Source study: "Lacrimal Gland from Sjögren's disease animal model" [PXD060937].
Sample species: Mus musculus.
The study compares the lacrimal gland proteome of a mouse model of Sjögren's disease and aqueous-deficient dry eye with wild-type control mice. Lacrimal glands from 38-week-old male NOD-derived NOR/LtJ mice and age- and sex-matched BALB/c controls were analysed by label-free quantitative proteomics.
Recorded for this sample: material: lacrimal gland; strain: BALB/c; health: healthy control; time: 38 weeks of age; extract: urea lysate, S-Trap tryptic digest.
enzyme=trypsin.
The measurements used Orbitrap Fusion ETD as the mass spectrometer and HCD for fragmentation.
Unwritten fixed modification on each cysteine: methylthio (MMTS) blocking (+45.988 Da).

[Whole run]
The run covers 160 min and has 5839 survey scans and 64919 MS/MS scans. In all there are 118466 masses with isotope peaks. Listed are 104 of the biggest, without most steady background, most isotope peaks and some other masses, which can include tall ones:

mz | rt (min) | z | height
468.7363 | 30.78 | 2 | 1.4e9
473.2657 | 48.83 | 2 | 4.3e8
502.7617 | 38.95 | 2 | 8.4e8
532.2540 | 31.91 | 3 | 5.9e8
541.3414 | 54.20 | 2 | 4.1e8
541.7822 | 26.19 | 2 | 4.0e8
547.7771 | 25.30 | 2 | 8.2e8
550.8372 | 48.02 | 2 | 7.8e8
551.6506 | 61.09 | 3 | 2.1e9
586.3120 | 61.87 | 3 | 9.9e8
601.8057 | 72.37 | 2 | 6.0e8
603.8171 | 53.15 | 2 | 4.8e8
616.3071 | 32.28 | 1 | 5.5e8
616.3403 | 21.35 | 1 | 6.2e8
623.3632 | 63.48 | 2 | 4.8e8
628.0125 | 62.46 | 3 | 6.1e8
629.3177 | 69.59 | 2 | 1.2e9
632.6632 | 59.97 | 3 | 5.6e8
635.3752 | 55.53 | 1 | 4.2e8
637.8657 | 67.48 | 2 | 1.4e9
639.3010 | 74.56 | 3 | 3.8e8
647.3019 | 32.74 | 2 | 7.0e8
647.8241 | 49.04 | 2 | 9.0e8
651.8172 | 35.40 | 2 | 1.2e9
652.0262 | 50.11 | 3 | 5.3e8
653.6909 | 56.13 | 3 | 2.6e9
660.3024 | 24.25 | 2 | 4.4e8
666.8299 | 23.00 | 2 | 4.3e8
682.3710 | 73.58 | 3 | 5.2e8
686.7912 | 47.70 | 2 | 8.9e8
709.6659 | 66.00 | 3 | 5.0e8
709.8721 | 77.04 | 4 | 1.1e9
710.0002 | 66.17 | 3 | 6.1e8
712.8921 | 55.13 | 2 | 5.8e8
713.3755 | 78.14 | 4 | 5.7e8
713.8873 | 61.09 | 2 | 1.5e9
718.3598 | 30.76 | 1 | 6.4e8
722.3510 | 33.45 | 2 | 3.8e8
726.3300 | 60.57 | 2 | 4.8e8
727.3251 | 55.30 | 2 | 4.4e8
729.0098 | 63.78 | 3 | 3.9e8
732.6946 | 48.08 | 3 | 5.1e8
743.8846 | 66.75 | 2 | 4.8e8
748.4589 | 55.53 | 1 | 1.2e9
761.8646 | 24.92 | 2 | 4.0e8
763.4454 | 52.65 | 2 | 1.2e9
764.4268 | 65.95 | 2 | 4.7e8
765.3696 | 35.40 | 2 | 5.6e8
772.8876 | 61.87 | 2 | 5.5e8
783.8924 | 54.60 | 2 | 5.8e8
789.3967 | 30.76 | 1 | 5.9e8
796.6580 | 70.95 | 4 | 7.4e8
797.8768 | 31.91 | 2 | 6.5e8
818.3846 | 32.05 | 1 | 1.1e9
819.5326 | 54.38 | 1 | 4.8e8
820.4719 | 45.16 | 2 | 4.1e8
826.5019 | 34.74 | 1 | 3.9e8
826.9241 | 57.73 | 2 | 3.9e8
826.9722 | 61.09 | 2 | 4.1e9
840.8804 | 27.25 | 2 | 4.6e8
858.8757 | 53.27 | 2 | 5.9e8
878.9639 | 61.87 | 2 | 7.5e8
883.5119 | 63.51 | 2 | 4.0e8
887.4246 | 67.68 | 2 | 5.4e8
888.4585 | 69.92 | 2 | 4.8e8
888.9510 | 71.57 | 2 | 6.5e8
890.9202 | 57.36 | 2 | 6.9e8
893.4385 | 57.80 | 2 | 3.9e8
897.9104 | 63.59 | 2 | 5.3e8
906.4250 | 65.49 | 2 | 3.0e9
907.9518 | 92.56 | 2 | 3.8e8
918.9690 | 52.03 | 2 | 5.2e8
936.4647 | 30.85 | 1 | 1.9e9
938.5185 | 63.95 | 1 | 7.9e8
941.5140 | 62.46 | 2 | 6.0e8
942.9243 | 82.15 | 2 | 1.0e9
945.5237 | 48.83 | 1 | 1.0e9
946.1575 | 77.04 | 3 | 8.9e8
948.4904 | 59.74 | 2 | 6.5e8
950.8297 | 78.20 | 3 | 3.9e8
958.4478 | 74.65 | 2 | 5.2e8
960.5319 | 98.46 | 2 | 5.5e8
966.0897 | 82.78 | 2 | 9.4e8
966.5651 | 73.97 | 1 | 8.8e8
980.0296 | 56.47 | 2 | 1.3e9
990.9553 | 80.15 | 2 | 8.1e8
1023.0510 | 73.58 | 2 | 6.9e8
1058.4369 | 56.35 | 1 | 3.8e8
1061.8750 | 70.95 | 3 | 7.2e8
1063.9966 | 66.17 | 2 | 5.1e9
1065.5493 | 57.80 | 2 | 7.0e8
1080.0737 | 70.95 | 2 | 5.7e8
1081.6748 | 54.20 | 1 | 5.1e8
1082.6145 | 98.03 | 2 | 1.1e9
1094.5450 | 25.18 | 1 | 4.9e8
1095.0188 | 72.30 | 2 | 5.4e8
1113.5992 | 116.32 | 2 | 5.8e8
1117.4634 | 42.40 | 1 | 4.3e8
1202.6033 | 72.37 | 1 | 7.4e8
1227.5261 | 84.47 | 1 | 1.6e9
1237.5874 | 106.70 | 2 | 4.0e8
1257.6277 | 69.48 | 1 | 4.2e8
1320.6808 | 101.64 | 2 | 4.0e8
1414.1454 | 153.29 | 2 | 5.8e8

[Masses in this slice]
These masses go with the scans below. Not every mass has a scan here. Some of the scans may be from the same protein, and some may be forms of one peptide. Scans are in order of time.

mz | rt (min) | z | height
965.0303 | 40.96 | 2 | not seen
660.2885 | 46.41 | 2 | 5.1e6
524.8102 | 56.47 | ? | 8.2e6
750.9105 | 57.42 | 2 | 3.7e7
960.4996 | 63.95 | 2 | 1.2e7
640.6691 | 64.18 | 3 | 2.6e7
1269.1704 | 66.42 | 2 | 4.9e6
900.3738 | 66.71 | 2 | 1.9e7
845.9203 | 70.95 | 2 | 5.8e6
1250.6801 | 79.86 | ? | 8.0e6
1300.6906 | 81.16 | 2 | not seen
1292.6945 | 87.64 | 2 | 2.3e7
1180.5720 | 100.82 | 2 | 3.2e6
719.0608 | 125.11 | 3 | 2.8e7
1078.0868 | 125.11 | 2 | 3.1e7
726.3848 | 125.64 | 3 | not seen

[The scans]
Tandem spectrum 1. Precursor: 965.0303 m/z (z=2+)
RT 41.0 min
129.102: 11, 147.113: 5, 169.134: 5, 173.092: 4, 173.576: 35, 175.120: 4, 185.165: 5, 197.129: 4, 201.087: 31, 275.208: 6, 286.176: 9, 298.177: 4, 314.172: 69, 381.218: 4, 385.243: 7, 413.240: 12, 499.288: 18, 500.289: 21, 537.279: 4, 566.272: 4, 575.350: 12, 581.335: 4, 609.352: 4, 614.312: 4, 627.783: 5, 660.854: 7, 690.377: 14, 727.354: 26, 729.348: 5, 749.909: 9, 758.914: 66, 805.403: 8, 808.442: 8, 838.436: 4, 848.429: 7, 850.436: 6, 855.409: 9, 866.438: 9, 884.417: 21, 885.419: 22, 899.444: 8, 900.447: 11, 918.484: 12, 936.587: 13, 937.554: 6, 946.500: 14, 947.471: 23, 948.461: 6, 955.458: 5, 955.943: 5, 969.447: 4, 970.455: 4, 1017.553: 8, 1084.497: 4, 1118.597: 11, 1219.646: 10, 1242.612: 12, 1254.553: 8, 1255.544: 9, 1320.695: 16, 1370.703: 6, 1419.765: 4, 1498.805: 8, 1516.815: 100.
Peptide call: AEIVPVTTTVLDDKGDKK (near certain)
Protein: 3-ketoacyl-CoA thiolase A, peroxisomal (Acaa1a, Q921H8)
Peak annotations: 129.102 -> y1-H2O, 147.113 -> y1, 169.134 -> internal-VP-CO, 173.092 -> a2, 197.129 -> internal-VP, 201.087 -> b2, 275.208 -> y2, 286.176 -> a3, 298.177 -> internal-PVT, 314.172 -> b3, 385.243 -> a4, 413.240 -> b4, 575.350 -> y5, 609.352 -> b6, 660.854 -> y12 2+, 690.377 -> y6, 749.909 -> y14-H2O 2+, 758.914 -> y14 2+, 805.403 -> y7, 808.442 -> y15 2+, 918.484 -> y8, 1017.553 -> y9, 1118.597 -> y10, 1219.646 -> y11, 1320.695 -> y12, 1419.765 -> y13, 1498.805 -> y14-H2O, 1516.815 -> y14

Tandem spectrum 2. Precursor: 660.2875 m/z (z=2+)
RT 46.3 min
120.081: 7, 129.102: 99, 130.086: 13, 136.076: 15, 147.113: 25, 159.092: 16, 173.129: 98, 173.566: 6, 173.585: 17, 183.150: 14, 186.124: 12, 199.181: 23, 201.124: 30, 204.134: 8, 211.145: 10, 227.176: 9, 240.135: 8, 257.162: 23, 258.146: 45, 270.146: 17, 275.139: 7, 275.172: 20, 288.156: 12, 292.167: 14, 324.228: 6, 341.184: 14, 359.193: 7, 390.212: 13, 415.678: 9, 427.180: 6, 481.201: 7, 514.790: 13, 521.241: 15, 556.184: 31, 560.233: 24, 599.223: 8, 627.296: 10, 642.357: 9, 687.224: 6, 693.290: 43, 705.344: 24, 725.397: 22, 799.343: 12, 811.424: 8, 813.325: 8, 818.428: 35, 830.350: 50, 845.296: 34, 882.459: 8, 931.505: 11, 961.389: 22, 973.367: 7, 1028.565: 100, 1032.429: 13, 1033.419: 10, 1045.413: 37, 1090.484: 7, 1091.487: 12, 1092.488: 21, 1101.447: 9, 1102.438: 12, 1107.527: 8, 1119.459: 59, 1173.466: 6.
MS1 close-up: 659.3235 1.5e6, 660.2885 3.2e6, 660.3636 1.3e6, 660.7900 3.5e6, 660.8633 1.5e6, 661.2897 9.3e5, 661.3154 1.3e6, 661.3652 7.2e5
Peptide call: TVSAMHGDMDQK (near certain)
Protein: Eukaryotic initiation factor 4A-I (Eif4a1, P60843)
Peak annotations: 129.102 -> y1-H2O, 130.086 -> y1-NH3, 147.113 -> y1, 173.129 -> a2, 201.124 -> b2, 257.162 -> y2-H2O, 258.146 -> y2-NH3, 270.146 -> b3-H2O, 275.172 -> y2, 288.156 -> b3, 341.184 -> b4-H2O, 359.193 -> b4, 415.678 -> y7 2+, 427.180 -> internal-SAMH, 481.201 -> y8 2+, 521.241 -> y4, 560.233 -> y10 2+, 627.296 -> b6, 693.290 -> y6, 799.343 -> b8, 813.325 -> y7-NH3, 830.350 -> y7, 961.389 -> y8, 1032.429 -> y9, 1045.413 -> b10, 1101.447 -> y10-H2O, 1102.438 -> y10-NH3, 1119.459 -> y10, 1173.466 -> b11

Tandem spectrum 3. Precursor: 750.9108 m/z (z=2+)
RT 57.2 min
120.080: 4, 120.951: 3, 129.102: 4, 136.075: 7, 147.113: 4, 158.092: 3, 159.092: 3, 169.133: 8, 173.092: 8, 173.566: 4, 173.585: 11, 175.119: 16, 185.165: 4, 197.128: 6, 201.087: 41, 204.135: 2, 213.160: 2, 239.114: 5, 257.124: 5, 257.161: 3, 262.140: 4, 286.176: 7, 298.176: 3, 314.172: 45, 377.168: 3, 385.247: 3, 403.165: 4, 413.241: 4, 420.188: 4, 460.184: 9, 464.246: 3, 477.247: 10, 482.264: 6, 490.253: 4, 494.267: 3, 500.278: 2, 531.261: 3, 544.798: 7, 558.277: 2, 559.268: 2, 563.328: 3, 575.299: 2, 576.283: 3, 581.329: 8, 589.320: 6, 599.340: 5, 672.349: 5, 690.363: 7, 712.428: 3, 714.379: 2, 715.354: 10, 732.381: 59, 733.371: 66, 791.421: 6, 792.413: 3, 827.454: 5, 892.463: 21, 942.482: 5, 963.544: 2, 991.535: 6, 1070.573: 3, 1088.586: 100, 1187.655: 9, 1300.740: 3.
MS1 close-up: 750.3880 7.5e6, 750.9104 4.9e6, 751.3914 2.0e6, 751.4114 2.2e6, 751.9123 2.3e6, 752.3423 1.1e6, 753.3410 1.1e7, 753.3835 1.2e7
Against scan 1, the neutral mass is about 428.24 Da lighter. The peaks in common include that scan's b2, b3, b4 and y1. Moved by the same mass: scan 1's y6 to 262.140 (y2 here), y7 to 377.168 (y3 here), y8 to 490.253 (y4 here), y9 to 589.320 (y5 here), y10 to 690.363 (y6 here).
Peptide call: AEIVPVTTTVLDDK (near certain)
Protein: 3-ketoacyl-CoA thiolase A, peroxisomal (Acaa1a, Q921H8)
Peak annotations: 129.102 -> y1-H2O, 147.113 -> y1, 169.133 -> internal-VP-CO, 173.092 -> a2, 185.165 -> internal-IV-CO, 197.128 -> internal-VP, 201.087 -> b2, 213.160 -> internal-IV, 262.140 -> y2, 286.176 -> a3, 298.176 -> internal-PVT, 314.172 -> b3, 377.168 -> y3, 385.247 -> a4, 413.241 -> b4, 490.253 -> y4, 544.798 -> y10 2+, 589.320 -> y5, 599.340 -> internal-PVTTTV, 690.363 -> y6, 791.421 -> y7, 892.463 -> y8, 991.535 -> y9, 1070.573 -> y10-H2O, 1088.586 -> y10, 1187.655 -> y11, 1300.740 -> y12

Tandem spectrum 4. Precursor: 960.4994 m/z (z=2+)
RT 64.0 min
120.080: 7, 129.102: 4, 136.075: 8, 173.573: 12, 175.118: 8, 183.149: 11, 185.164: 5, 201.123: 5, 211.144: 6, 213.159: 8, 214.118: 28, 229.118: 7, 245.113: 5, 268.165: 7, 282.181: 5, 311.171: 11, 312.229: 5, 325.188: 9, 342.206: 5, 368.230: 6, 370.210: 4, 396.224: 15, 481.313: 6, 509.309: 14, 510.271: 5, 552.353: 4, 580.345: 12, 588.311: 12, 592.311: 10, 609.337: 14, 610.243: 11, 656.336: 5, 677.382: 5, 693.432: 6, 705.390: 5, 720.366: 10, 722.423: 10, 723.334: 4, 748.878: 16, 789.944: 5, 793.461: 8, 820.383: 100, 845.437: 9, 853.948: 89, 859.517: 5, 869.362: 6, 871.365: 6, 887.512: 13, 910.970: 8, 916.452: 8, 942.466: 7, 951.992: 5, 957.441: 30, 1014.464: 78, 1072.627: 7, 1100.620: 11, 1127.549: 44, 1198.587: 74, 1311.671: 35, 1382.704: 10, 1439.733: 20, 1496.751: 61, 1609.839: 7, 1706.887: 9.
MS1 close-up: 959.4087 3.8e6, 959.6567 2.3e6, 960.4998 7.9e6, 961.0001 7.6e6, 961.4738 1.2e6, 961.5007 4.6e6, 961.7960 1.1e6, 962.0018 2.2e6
Peptide call: VNPLGGAIALGHPLGCTGAR (near certain)
Protein: 3-ketoacyl-CoA thiolase A, peroxisomal (Acaa1a, Q921H8) (or a close relative)
Peak annotations: 175.118 -> y1, 183.149 -> internal-PL-CO, 211.144 -> internal-PL, 214.118 -> b2, 268.165 -> internal-PLG, 311.171 -> b3, 325.188 -> internal-NPL, 396.224 -> internal-PLGGA, 509.309 -> internal-PLGGAI, 592.311 -> b7-NH3, 609.337 -> b7, 610.243 -> y6, 656.336 -> y13 2+, 705.390 -> b8-NH3, 720.366 -> y15 2+, 722.423 -> b8, 723.334 -> y7, 748.878 -> y16 2+, 793.461 -> b9, 820.383 -> y8, 845.437 -> y18-NH3 2+, 853.948 -> y18 2+, 910.970 -> y19 2+, 951.992 -> parent-NH3 2+, 957.441 -> y9, 1014.464 -> y10, 1072.627 -> a12, 1100.620 -> b12, 1127.549 -> y11, 1198.587 -> y12, 1311.671 -> y13, 1382.704 -> y14, 1439.733 -> y15, 1496.751 -> y16, 1609.839 -> y17, 1706.887 -> y18

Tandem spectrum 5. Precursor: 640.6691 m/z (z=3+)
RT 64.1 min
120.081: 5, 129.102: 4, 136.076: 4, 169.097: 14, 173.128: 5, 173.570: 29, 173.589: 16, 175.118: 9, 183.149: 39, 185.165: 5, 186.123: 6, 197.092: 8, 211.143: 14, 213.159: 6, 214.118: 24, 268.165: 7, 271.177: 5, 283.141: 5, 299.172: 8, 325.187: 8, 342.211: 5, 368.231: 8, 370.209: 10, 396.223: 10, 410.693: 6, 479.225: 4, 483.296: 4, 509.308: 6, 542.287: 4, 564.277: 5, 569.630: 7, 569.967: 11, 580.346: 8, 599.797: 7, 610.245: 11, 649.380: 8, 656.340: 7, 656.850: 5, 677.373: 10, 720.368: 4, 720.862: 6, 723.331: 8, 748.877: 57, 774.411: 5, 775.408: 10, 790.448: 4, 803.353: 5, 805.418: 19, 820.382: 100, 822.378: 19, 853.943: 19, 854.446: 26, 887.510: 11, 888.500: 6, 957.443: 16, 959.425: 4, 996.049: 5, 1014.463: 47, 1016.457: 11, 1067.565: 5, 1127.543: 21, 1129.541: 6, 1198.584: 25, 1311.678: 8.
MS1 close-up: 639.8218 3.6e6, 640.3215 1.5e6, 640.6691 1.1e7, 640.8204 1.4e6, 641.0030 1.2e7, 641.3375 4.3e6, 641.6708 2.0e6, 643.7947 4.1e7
Same neutral mass as scan 4, at another charge and at about the same time. Shared peaks include that scan's y10, y11, y12, y13, y13 2+, y15 2+, y16 2+ and y18 2+.
Peptide call: VNPLGGAIALGHPLGCTGAR (near certain)
Protein: 3-ketoacyl-CoA thiolase A, peroxisomal (Acaa1a, Q921H8) (or a close relative)
Peak annotations: 175.118 -> y1, 183.149 -> internal-PL-CO, 186.123 -> a2, 197.092 -> b2-NH3, 211.143 -> internal-PL, 214.118 -> b2, 268.165 -> internal-PLG, 299.172 -> internal-LGGA, 325.187 -> internal-NPL, 396.223 -> internal-PLGGA, 410.693 -> y8 2+, 479.225 -> y9 2+, 509.308 -> internal-PLGGAI, 564.277 -> y11 2+, 569.630 -> y18 3+, 569.967 -> y18 3+ M+1, 599.797 -> y12 2+, 610.245 -> y6, 656.340 -> y13 2+, 720.368 -> y15 2+, 723.331 -> y7, 748.877 -> y16 2+, 803.353 -> y8-NH3, 805.418 -> y17 2+, 820.382 -> y8, 853.943 -> y18 2+, 854.446 -> y18 2+ M+1, 957.443 -> y9, 1014.463 -> y10, 1127.543 -> y11, 1198.584 -> y12, 1311.678 -> y13

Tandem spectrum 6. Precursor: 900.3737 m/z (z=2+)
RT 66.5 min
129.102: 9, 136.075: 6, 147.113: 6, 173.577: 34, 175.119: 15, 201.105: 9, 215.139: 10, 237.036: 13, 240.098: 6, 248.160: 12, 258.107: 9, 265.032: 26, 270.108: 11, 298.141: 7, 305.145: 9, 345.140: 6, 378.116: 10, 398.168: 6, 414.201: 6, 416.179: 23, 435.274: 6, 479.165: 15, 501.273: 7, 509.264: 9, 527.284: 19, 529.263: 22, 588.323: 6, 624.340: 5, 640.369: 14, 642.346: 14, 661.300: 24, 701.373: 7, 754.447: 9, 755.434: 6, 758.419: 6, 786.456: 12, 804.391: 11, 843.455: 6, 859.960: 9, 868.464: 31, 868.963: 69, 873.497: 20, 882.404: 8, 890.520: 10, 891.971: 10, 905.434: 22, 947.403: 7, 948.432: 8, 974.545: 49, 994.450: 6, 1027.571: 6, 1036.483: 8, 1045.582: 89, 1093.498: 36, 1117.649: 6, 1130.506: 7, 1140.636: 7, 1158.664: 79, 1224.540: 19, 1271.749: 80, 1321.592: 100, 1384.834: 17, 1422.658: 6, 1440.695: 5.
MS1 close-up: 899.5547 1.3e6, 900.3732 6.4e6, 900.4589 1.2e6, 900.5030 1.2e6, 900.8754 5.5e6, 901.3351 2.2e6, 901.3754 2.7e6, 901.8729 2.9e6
Peptide call: DCLTPMGMTSENVAER (near certain)
Protein: 3-ketoacyl-CoA thiolase A, peroxisomal (Acaa1a, Q921H8)
Peak annotations: 175.119 -> y1, 237.036 -> a2, 265.032 -> b2, 378.116 -> b3, 414.201 -> internal-ENVA, 479.165 -> b4, 661.300 -> y12 2+, 804.391 -> y7, 905.434 -> y8, 1036.483 -> y9, 1093.498 -> y10, 1224.540 -> y11, 1321.592 -> y12

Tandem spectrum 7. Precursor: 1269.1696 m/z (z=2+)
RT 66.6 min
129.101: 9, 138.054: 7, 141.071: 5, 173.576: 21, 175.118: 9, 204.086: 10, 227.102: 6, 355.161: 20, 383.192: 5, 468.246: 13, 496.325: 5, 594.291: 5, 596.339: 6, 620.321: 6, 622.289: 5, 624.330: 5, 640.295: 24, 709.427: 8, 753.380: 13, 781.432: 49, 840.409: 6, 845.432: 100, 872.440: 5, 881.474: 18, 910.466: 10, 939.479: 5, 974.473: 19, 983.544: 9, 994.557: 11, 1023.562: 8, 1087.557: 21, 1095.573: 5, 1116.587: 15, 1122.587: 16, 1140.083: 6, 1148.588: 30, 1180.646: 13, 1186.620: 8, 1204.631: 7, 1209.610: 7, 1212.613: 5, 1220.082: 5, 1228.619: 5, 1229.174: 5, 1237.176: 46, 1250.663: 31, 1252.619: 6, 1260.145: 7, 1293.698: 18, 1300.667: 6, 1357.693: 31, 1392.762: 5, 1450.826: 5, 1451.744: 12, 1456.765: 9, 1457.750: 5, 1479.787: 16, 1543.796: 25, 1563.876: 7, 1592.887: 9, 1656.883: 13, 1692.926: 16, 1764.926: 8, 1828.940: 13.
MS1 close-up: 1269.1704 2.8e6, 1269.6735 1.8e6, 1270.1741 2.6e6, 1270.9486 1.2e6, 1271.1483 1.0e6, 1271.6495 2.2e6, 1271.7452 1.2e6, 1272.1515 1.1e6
Peptide call: LKPEQLGDISVGNVLEPGAGAVM[Oxidation]AR (near certain)
Protein: 3-ketoacyl-CoA thiolase A, peroxisomal (Acaa1a, Q921H8)
Peak annotations: 175.118 -> y1, 227.102 -> internal-PE, 355.161 -> internal-PEQ, 468.246 -> internal-PEQL, 596.339 -> b5, 620.321 -> y6, 640.295 -> internal-PEQLGD, 709.427 -> b6, 781.432 -> y9-CH4SO, 845.432 -> y9, 881.474 -> b8, 974.473 -> y10, 994.557 -> b9, 1023.562 -> b21 2+, 1087.557 -> y11, 1116.587 -> y23-CH4SO 2+, 1140.083 -> y23-NH3 2+, 1148.588 -> y23 2+, 1180.646 -> b11, 1186.620 -> y12, 1212.613 -> y24 2+, 1237.176 -> parent-CH4SO 2+, 1293.698 -> y14-CH4SO, 1300.667 -> y13, 1357.693 -> y14, 1392.762 -> y15-CH4SO, 1456.765 -> y15, 1479.787 -> y16-CH4SO, 1543.796 -> y16, 1563.876 -> b15, 1592.887 -> y17-CH4SO, 1656.883 -> y17, 1692.926 -> b16, 1764.926 -> y19-CH4SO, 1828.940 -> y19

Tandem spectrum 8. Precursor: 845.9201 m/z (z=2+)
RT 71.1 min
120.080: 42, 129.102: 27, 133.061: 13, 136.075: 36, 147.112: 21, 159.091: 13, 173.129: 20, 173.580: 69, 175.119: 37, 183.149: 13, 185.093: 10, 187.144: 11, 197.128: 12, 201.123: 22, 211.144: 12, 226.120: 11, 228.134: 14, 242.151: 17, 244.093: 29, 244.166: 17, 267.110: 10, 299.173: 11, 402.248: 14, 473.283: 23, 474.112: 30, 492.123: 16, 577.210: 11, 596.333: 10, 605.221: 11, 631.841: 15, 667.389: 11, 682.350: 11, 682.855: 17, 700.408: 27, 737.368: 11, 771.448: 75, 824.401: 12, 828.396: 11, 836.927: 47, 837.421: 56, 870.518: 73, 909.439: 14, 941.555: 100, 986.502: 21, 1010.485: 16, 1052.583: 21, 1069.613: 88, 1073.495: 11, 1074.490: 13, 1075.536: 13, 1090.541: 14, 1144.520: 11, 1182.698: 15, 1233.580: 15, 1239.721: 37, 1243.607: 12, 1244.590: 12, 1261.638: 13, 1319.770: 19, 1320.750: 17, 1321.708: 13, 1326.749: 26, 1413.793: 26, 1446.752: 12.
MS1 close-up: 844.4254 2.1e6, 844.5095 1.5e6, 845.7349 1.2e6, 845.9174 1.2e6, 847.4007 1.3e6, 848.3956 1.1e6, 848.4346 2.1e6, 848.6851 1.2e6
Peptide call: QCSSGLQAVANIAGGIR (near certain)
Protein: 3-ketoacyl-CoA thiolase A, peroxisomal (Acaa1a, Q921H8) (or a close relative)
Peak annotations: 175.119 -> y1, 228.134 -> internal-NI, 242.151 -> internal-LQ, 299.173 -> internal-GLQ, 402.248 -> y4, 473.283 -> y5, 492.123 -> b5-NH3, 700.408 -> y7, 771.448 -> y8, 836.927 -> parent-H2O 2+, 870.518 -> y9, 941.555 -> y10, 1052.583 -> y11-NH3, 1069.613 -> y11, 1182.698 -> y12, 1239.721 -> y13, 1326.749 -> y14, 1413.793 -> y15

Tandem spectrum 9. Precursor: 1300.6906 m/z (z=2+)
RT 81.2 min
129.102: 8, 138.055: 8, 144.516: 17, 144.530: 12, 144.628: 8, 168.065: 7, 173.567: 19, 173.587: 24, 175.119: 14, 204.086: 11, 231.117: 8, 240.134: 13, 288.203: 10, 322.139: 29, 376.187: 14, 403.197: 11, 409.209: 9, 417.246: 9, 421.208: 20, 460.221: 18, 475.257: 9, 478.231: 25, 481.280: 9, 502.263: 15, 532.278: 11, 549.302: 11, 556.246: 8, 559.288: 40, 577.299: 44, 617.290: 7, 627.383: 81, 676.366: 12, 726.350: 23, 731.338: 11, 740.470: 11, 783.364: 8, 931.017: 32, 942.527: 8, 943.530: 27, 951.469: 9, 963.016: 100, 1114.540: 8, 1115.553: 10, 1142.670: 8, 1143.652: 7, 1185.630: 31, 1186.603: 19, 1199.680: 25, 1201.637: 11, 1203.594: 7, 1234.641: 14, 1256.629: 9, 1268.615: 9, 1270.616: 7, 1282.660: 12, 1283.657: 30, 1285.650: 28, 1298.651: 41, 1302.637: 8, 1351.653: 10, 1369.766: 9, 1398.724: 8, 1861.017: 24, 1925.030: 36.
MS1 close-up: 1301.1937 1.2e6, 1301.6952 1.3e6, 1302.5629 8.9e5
Peptide call: SYAVVGVPPDVM[Oxidation]GIGPAYAIPAALQK (very likely)
Protein: 3-ketoacyl-CoA thiolase A, peroxisomal (Acaa1a, Q921H8) (or a close relative)
Peak annotations: 129.102 -> y1-H2O, 240.134 -> internal-PAA, 322.139 -> b3, 403.197 -> b4-H2O, 409.209 -> internal-VPPD, 421.208 -> b4, 481.280 -> internal-PAALQ, 502.263 -> b5-H2O, 549.302 -> a6, 556.246 -> internal-PPDVM[Oxidation], 559.288 -> b6-H2O, 577.299 -> b6, 627.383 -> y6, 676.366 -> b7, 740.470 -> y7, 931.017 -> y19-CH4SO 2+, 963.016 -> y19 2+, 1142.670 -> y11, 1199.680 -> y12, 1270.616 -> b13-H2O, 1861.017 -> y19-CH4SO, 1925.030 -> y19

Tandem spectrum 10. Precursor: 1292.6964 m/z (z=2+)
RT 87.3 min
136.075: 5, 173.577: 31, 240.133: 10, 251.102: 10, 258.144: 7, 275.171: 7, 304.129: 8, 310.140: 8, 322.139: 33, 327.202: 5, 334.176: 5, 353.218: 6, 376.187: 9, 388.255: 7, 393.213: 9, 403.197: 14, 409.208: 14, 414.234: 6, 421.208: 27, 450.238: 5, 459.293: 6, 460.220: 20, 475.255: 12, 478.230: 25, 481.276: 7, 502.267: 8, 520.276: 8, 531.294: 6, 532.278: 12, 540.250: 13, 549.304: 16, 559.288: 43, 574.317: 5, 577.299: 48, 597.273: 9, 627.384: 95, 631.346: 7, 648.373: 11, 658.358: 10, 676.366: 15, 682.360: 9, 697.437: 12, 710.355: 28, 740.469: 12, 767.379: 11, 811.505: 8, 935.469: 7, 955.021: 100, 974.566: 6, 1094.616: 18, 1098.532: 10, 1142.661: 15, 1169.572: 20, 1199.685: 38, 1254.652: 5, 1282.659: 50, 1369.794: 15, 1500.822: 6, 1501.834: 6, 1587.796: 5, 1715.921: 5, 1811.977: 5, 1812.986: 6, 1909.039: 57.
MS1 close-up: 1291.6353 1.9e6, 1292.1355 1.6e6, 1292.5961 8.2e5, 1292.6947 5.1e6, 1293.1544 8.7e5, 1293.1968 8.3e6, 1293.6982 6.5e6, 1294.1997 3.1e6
Compared with scan 9, the neutral mass is about 15.99 Da lighter. The peaks in common include scan 9's b3, b4, b6, b7, y6, y7, y11 and y12. Moved by the same mass, divided by the ion's charge: that scan's y19 to 1909.039, y19 2+ to 955.021.
Peptide call: SYAVVGVPPDVMGIGPAYAIPAALQK (near certain)
Protein: 3-ketoacyl-CoA thiolase A, peroxisomal (Acaa1a, Q921H8) (or a close relative)
Peak annotations: 136.075 -> immonium Y, 240.133 -> internal-PAA, 251.102 -> b2, 258.144 -> y2-NH3, 275.171 -> y2, 304.129 -> b3-H2O, 310.140 -> internal-PPD, 322.139 -> b3, 327.202 -> internal-AVVG, 334.176 -> internal-YAV, 353.218 -> internal-VGVP, 388.255 -> y3, 393.213 -> a4, 403.197 -> b4-H2O, 409.208 -> internal-VPPD, 421.208 -> b4, 459.293 -> y4, 481.276 -> internal-PAALQ, 502.267 -> b5-H2O, 520.276 -> b5, 540.250 -> internal-PPDVM, 549.304 -> a6, 559.288 -> b6-H2O, 577.299 -> b6, 597.273 -> internal-PPDVMG, 627.384 -> y6, 648.373 -> y13-NH3 2+, 658.358 -> b7-H2O, 676.366 -> b7, 740.469 -> y7, 811.505 -> y8, 955.021 -> y19 2+, 974.566 -> y9, 1142.661 -> y11, 1199.685 -> y12, 1369.794 -> y14, 1500.822 -> y15, 1501.834 -> y15 M+1, 1811.977 -> y18, 1812.986 -> y18 M+1, 1909.039 -> y19

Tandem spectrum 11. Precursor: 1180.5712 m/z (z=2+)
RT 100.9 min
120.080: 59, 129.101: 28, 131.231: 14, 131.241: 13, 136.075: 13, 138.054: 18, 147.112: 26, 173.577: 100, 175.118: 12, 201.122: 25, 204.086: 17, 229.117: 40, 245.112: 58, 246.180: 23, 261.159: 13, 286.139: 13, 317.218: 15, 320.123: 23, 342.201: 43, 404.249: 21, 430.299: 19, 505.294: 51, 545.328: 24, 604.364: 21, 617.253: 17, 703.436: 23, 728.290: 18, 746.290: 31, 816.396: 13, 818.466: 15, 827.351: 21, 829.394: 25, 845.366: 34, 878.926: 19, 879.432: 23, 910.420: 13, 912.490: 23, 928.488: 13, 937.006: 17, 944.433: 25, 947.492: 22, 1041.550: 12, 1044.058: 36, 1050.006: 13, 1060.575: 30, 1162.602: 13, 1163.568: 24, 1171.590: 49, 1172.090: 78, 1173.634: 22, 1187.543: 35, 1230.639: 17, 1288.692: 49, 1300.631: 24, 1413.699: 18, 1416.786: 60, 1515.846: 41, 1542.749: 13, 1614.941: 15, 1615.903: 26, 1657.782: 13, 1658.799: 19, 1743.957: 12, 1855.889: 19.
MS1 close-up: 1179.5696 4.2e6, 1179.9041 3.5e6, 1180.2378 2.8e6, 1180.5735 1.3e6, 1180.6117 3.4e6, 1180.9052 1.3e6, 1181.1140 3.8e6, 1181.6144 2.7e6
Peptide call: THM[Oxidation]FNFTSGFKVDGVMDLGIK (toss-up)
Protein: Complement component C8 beta chain (C8b, Q8BH35), if the peptide is right
Peak annotations: 120.080 -> immonium F, 129.101 -> y1-H2O, 147.112 -> y1, 317.218 -> y3, 430.299 -> y4, 545.328 -> y5, 947.492 -> y9, 1171.590 -> parent-H2O 2+, 1172.090 -> parent-H2O 2+ M+1
Another precursor seems to contribute: GTDSGAQEVVKDILEDVVTSAVK, charge 2, m/z 1180.62; its peaks: 246.180 -> y2, 404.249 -> y4, 505.294 -> y5, 604.364 -> y6, 617.253 -> b7, 703.436 -> y7, 746.290 -> b8, 845.366 -> b9, 944.433 -> b10, 1187.543 -> b12, 1288.692 -> y12, 1300.631 -> b13, 1416.786 -> y13, 1657.782 -> b16

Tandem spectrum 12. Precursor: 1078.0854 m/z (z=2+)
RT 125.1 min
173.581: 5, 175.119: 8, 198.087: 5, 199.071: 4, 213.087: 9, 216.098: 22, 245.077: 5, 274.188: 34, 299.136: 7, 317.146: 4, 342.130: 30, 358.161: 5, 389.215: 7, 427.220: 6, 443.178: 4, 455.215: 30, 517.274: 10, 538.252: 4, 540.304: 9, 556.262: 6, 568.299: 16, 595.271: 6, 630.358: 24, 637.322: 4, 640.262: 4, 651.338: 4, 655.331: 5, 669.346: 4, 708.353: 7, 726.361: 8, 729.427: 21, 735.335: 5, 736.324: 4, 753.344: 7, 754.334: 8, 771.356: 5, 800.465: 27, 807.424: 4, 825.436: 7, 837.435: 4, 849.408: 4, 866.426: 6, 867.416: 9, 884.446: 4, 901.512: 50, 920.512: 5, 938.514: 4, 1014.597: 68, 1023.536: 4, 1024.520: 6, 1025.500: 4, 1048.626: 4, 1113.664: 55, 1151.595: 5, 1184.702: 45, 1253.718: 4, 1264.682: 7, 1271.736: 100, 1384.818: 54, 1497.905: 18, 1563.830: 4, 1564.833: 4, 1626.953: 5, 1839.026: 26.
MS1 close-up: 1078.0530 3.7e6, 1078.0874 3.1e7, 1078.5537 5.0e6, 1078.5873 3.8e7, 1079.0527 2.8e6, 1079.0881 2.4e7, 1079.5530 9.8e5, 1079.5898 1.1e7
Peptide call: NTTPDELLSAVLTAVLQDVR (near certain)
Protein: 3-ketoacyl-CoA thiolase A, peroxisomal (Acaa1a, Q921H8)
Peak annotations: 175.119 -> y1, 198.087 -> b2-H2O, 199.071 -> b2-NH3, 213.087 -> internal-PD, 216.098 -> b2, 245.077 -> internal-DE, 274.188 -> y2, 299.136 -> b3-H2O, 317.146 -> b3, 342.130 -> internal-PDE, 358.161 -> internal-DEL, 389.215 -> y3, 443.178 -> internal-TPDE, 455.215 -> internal-PDEL, 517.274 -> y4, 568.299 -> internal-PDELL, 630.358 -> y5, 640.262 -> b6-H2O, 655.331 -> internal-PDELLS, 729.427 -> y6, 753.344 -> b7-H2O, 771.356 -> b7, 800.465 -> y7, 866.426 -> b8-H2O, 867.416 -> b8-NH3, 884.446 -> b8, 901.512 -> y8, 1014.597 -> y9, 1113.664 -> y10, 1184.702 -> y11, 1253.718 -> y12-H2O, 1271.736 -> y12, 1384.818 -> y13, 1497.905 -> y14, 1626.953 -> y15, 1839.026 -> y17

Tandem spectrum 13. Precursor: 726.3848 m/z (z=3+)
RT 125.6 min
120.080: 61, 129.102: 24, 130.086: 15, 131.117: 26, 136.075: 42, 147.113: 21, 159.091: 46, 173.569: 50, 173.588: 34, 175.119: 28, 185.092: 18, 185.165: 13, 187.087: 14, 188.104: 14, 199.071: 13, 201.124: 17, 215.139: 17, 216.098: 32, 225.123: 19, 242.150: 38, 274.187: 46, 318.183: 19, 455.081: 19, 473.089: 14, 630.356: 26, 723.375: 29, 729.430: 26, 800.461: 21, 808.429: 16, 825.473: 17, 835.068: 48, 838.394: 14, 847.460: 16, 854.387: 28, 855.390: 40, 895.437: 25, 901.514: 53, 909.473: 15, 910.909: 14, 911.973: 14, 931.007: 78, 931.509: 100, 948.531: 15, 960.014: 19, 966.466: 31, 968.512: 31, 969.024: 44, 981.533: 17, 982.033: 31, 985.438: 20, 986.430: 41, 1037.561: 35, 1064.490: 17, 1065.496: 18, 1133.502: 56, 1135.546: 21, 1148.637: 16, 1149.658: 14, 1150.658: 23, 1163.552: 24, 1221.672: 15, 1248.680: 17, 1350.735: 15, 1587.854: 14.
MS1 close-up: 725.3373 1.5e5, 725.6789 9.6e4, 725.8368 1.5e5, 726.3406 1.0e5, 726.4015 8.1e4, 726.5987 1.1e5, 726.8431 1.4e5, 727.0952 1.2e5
Compared with scan 12, this peptide measures about 21.98 Da heavier. The peaks in common include scan 12's b2, y1, y2, y5, y6, y7 and y8.
Peptide call: NTTPDELLSAVLTAVLQDVR + a sodium ion in place of a proton (+21.982 Da) (site open) (very likely)
Protein: 3-ketoacyl-CoA thiolase A, peroxisomal (Acaa1a, Q921H8)
Peak annotations: 175.119 -> y1, 188.104 -> a2, 199.071 -> b2-NH3, 216.098 -> b2, 274.187 -> y2, 630.356 -> y5, 729.430 -> y6, 800.461 -> y7, 901.514 -> y8, 931.007 -> y17 2+, 931.509 -> y17 2+ M+1, 981.533 -> y18 2+, 982.033 -> y18 2+ M+1, 1064.490 -> b10, 1065.496 -> b10 M+1, 1163.552 -> b11

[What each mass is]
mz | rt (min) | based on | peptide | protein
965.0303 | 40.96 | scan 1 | AEIVPVTTTVLDDKGDKK | Acaa1a
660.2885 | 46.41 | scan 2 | TVSAMHGDMDQK | Eif4a1
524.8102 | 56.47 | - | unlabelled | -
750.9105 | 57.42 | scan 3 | AEIVPVTTTVLDDK | Acaa1a
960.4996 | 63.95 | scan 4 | VNPLGGAIALGHPLGCTGAR | Acaa1a (or a close relative)
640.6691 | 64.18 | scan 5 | VNPLGGAIALGHPLGCTGAR | Acaa1a (or a close relative)
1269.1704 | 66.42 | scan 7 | LKPEQLGDISVGNVLEPGAGAVM[Oxidation]AR | Acaa1a
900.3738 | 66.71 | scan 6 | DCLTPMGMTSENVAER | Acaa1a
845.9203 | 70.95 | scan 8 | QCSSGLQAVANIAGGIR | Acaa1a (or a close relative)
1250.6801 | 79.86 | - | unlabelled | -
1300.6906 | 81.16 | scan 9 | SYAVVGVPPDVM[Oxidation]GIGPAYAIPAALQK | Acaa1a (or a close relative)
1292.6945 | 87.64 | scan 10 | SYAVVGVPPDVMGIGPAYAIPAALQK | Acaa1a (or a close relative)
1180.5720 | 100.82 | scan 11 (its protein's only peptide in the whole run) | THM[Oxidation]FNFTSGFKVDGVMDLGIK (only a guess) | C8b, if the peptide is right (rests on one peptide)
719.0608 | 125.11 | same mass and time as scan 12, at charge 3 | NTTPDELLSAVLTAVLQDVR | Acaa1a
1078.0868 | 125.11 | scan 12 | NTTPDELLSAVLTAVLQDVR | Acaa1a
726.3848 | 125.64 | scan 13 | NTTPDELLSAVLTAVLQDVR with a sodium ion in place of a proton (+21.982 Da); the site is not settled | Acaa1a

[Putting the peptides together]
- Scans 1, 3, 4, 5, 6, 7, 8, 9, 10, 12 and 13: 8 peptides of 3-ketoacyl-CoA thiolase A, peroxisomal (Acaa1a, Q921H8). These scans cover residues 58-102, 122-138, 176-191, 221-238, 306-331 and 366-385 of its 424 residues. 3 of the peptides could also come from a close relative.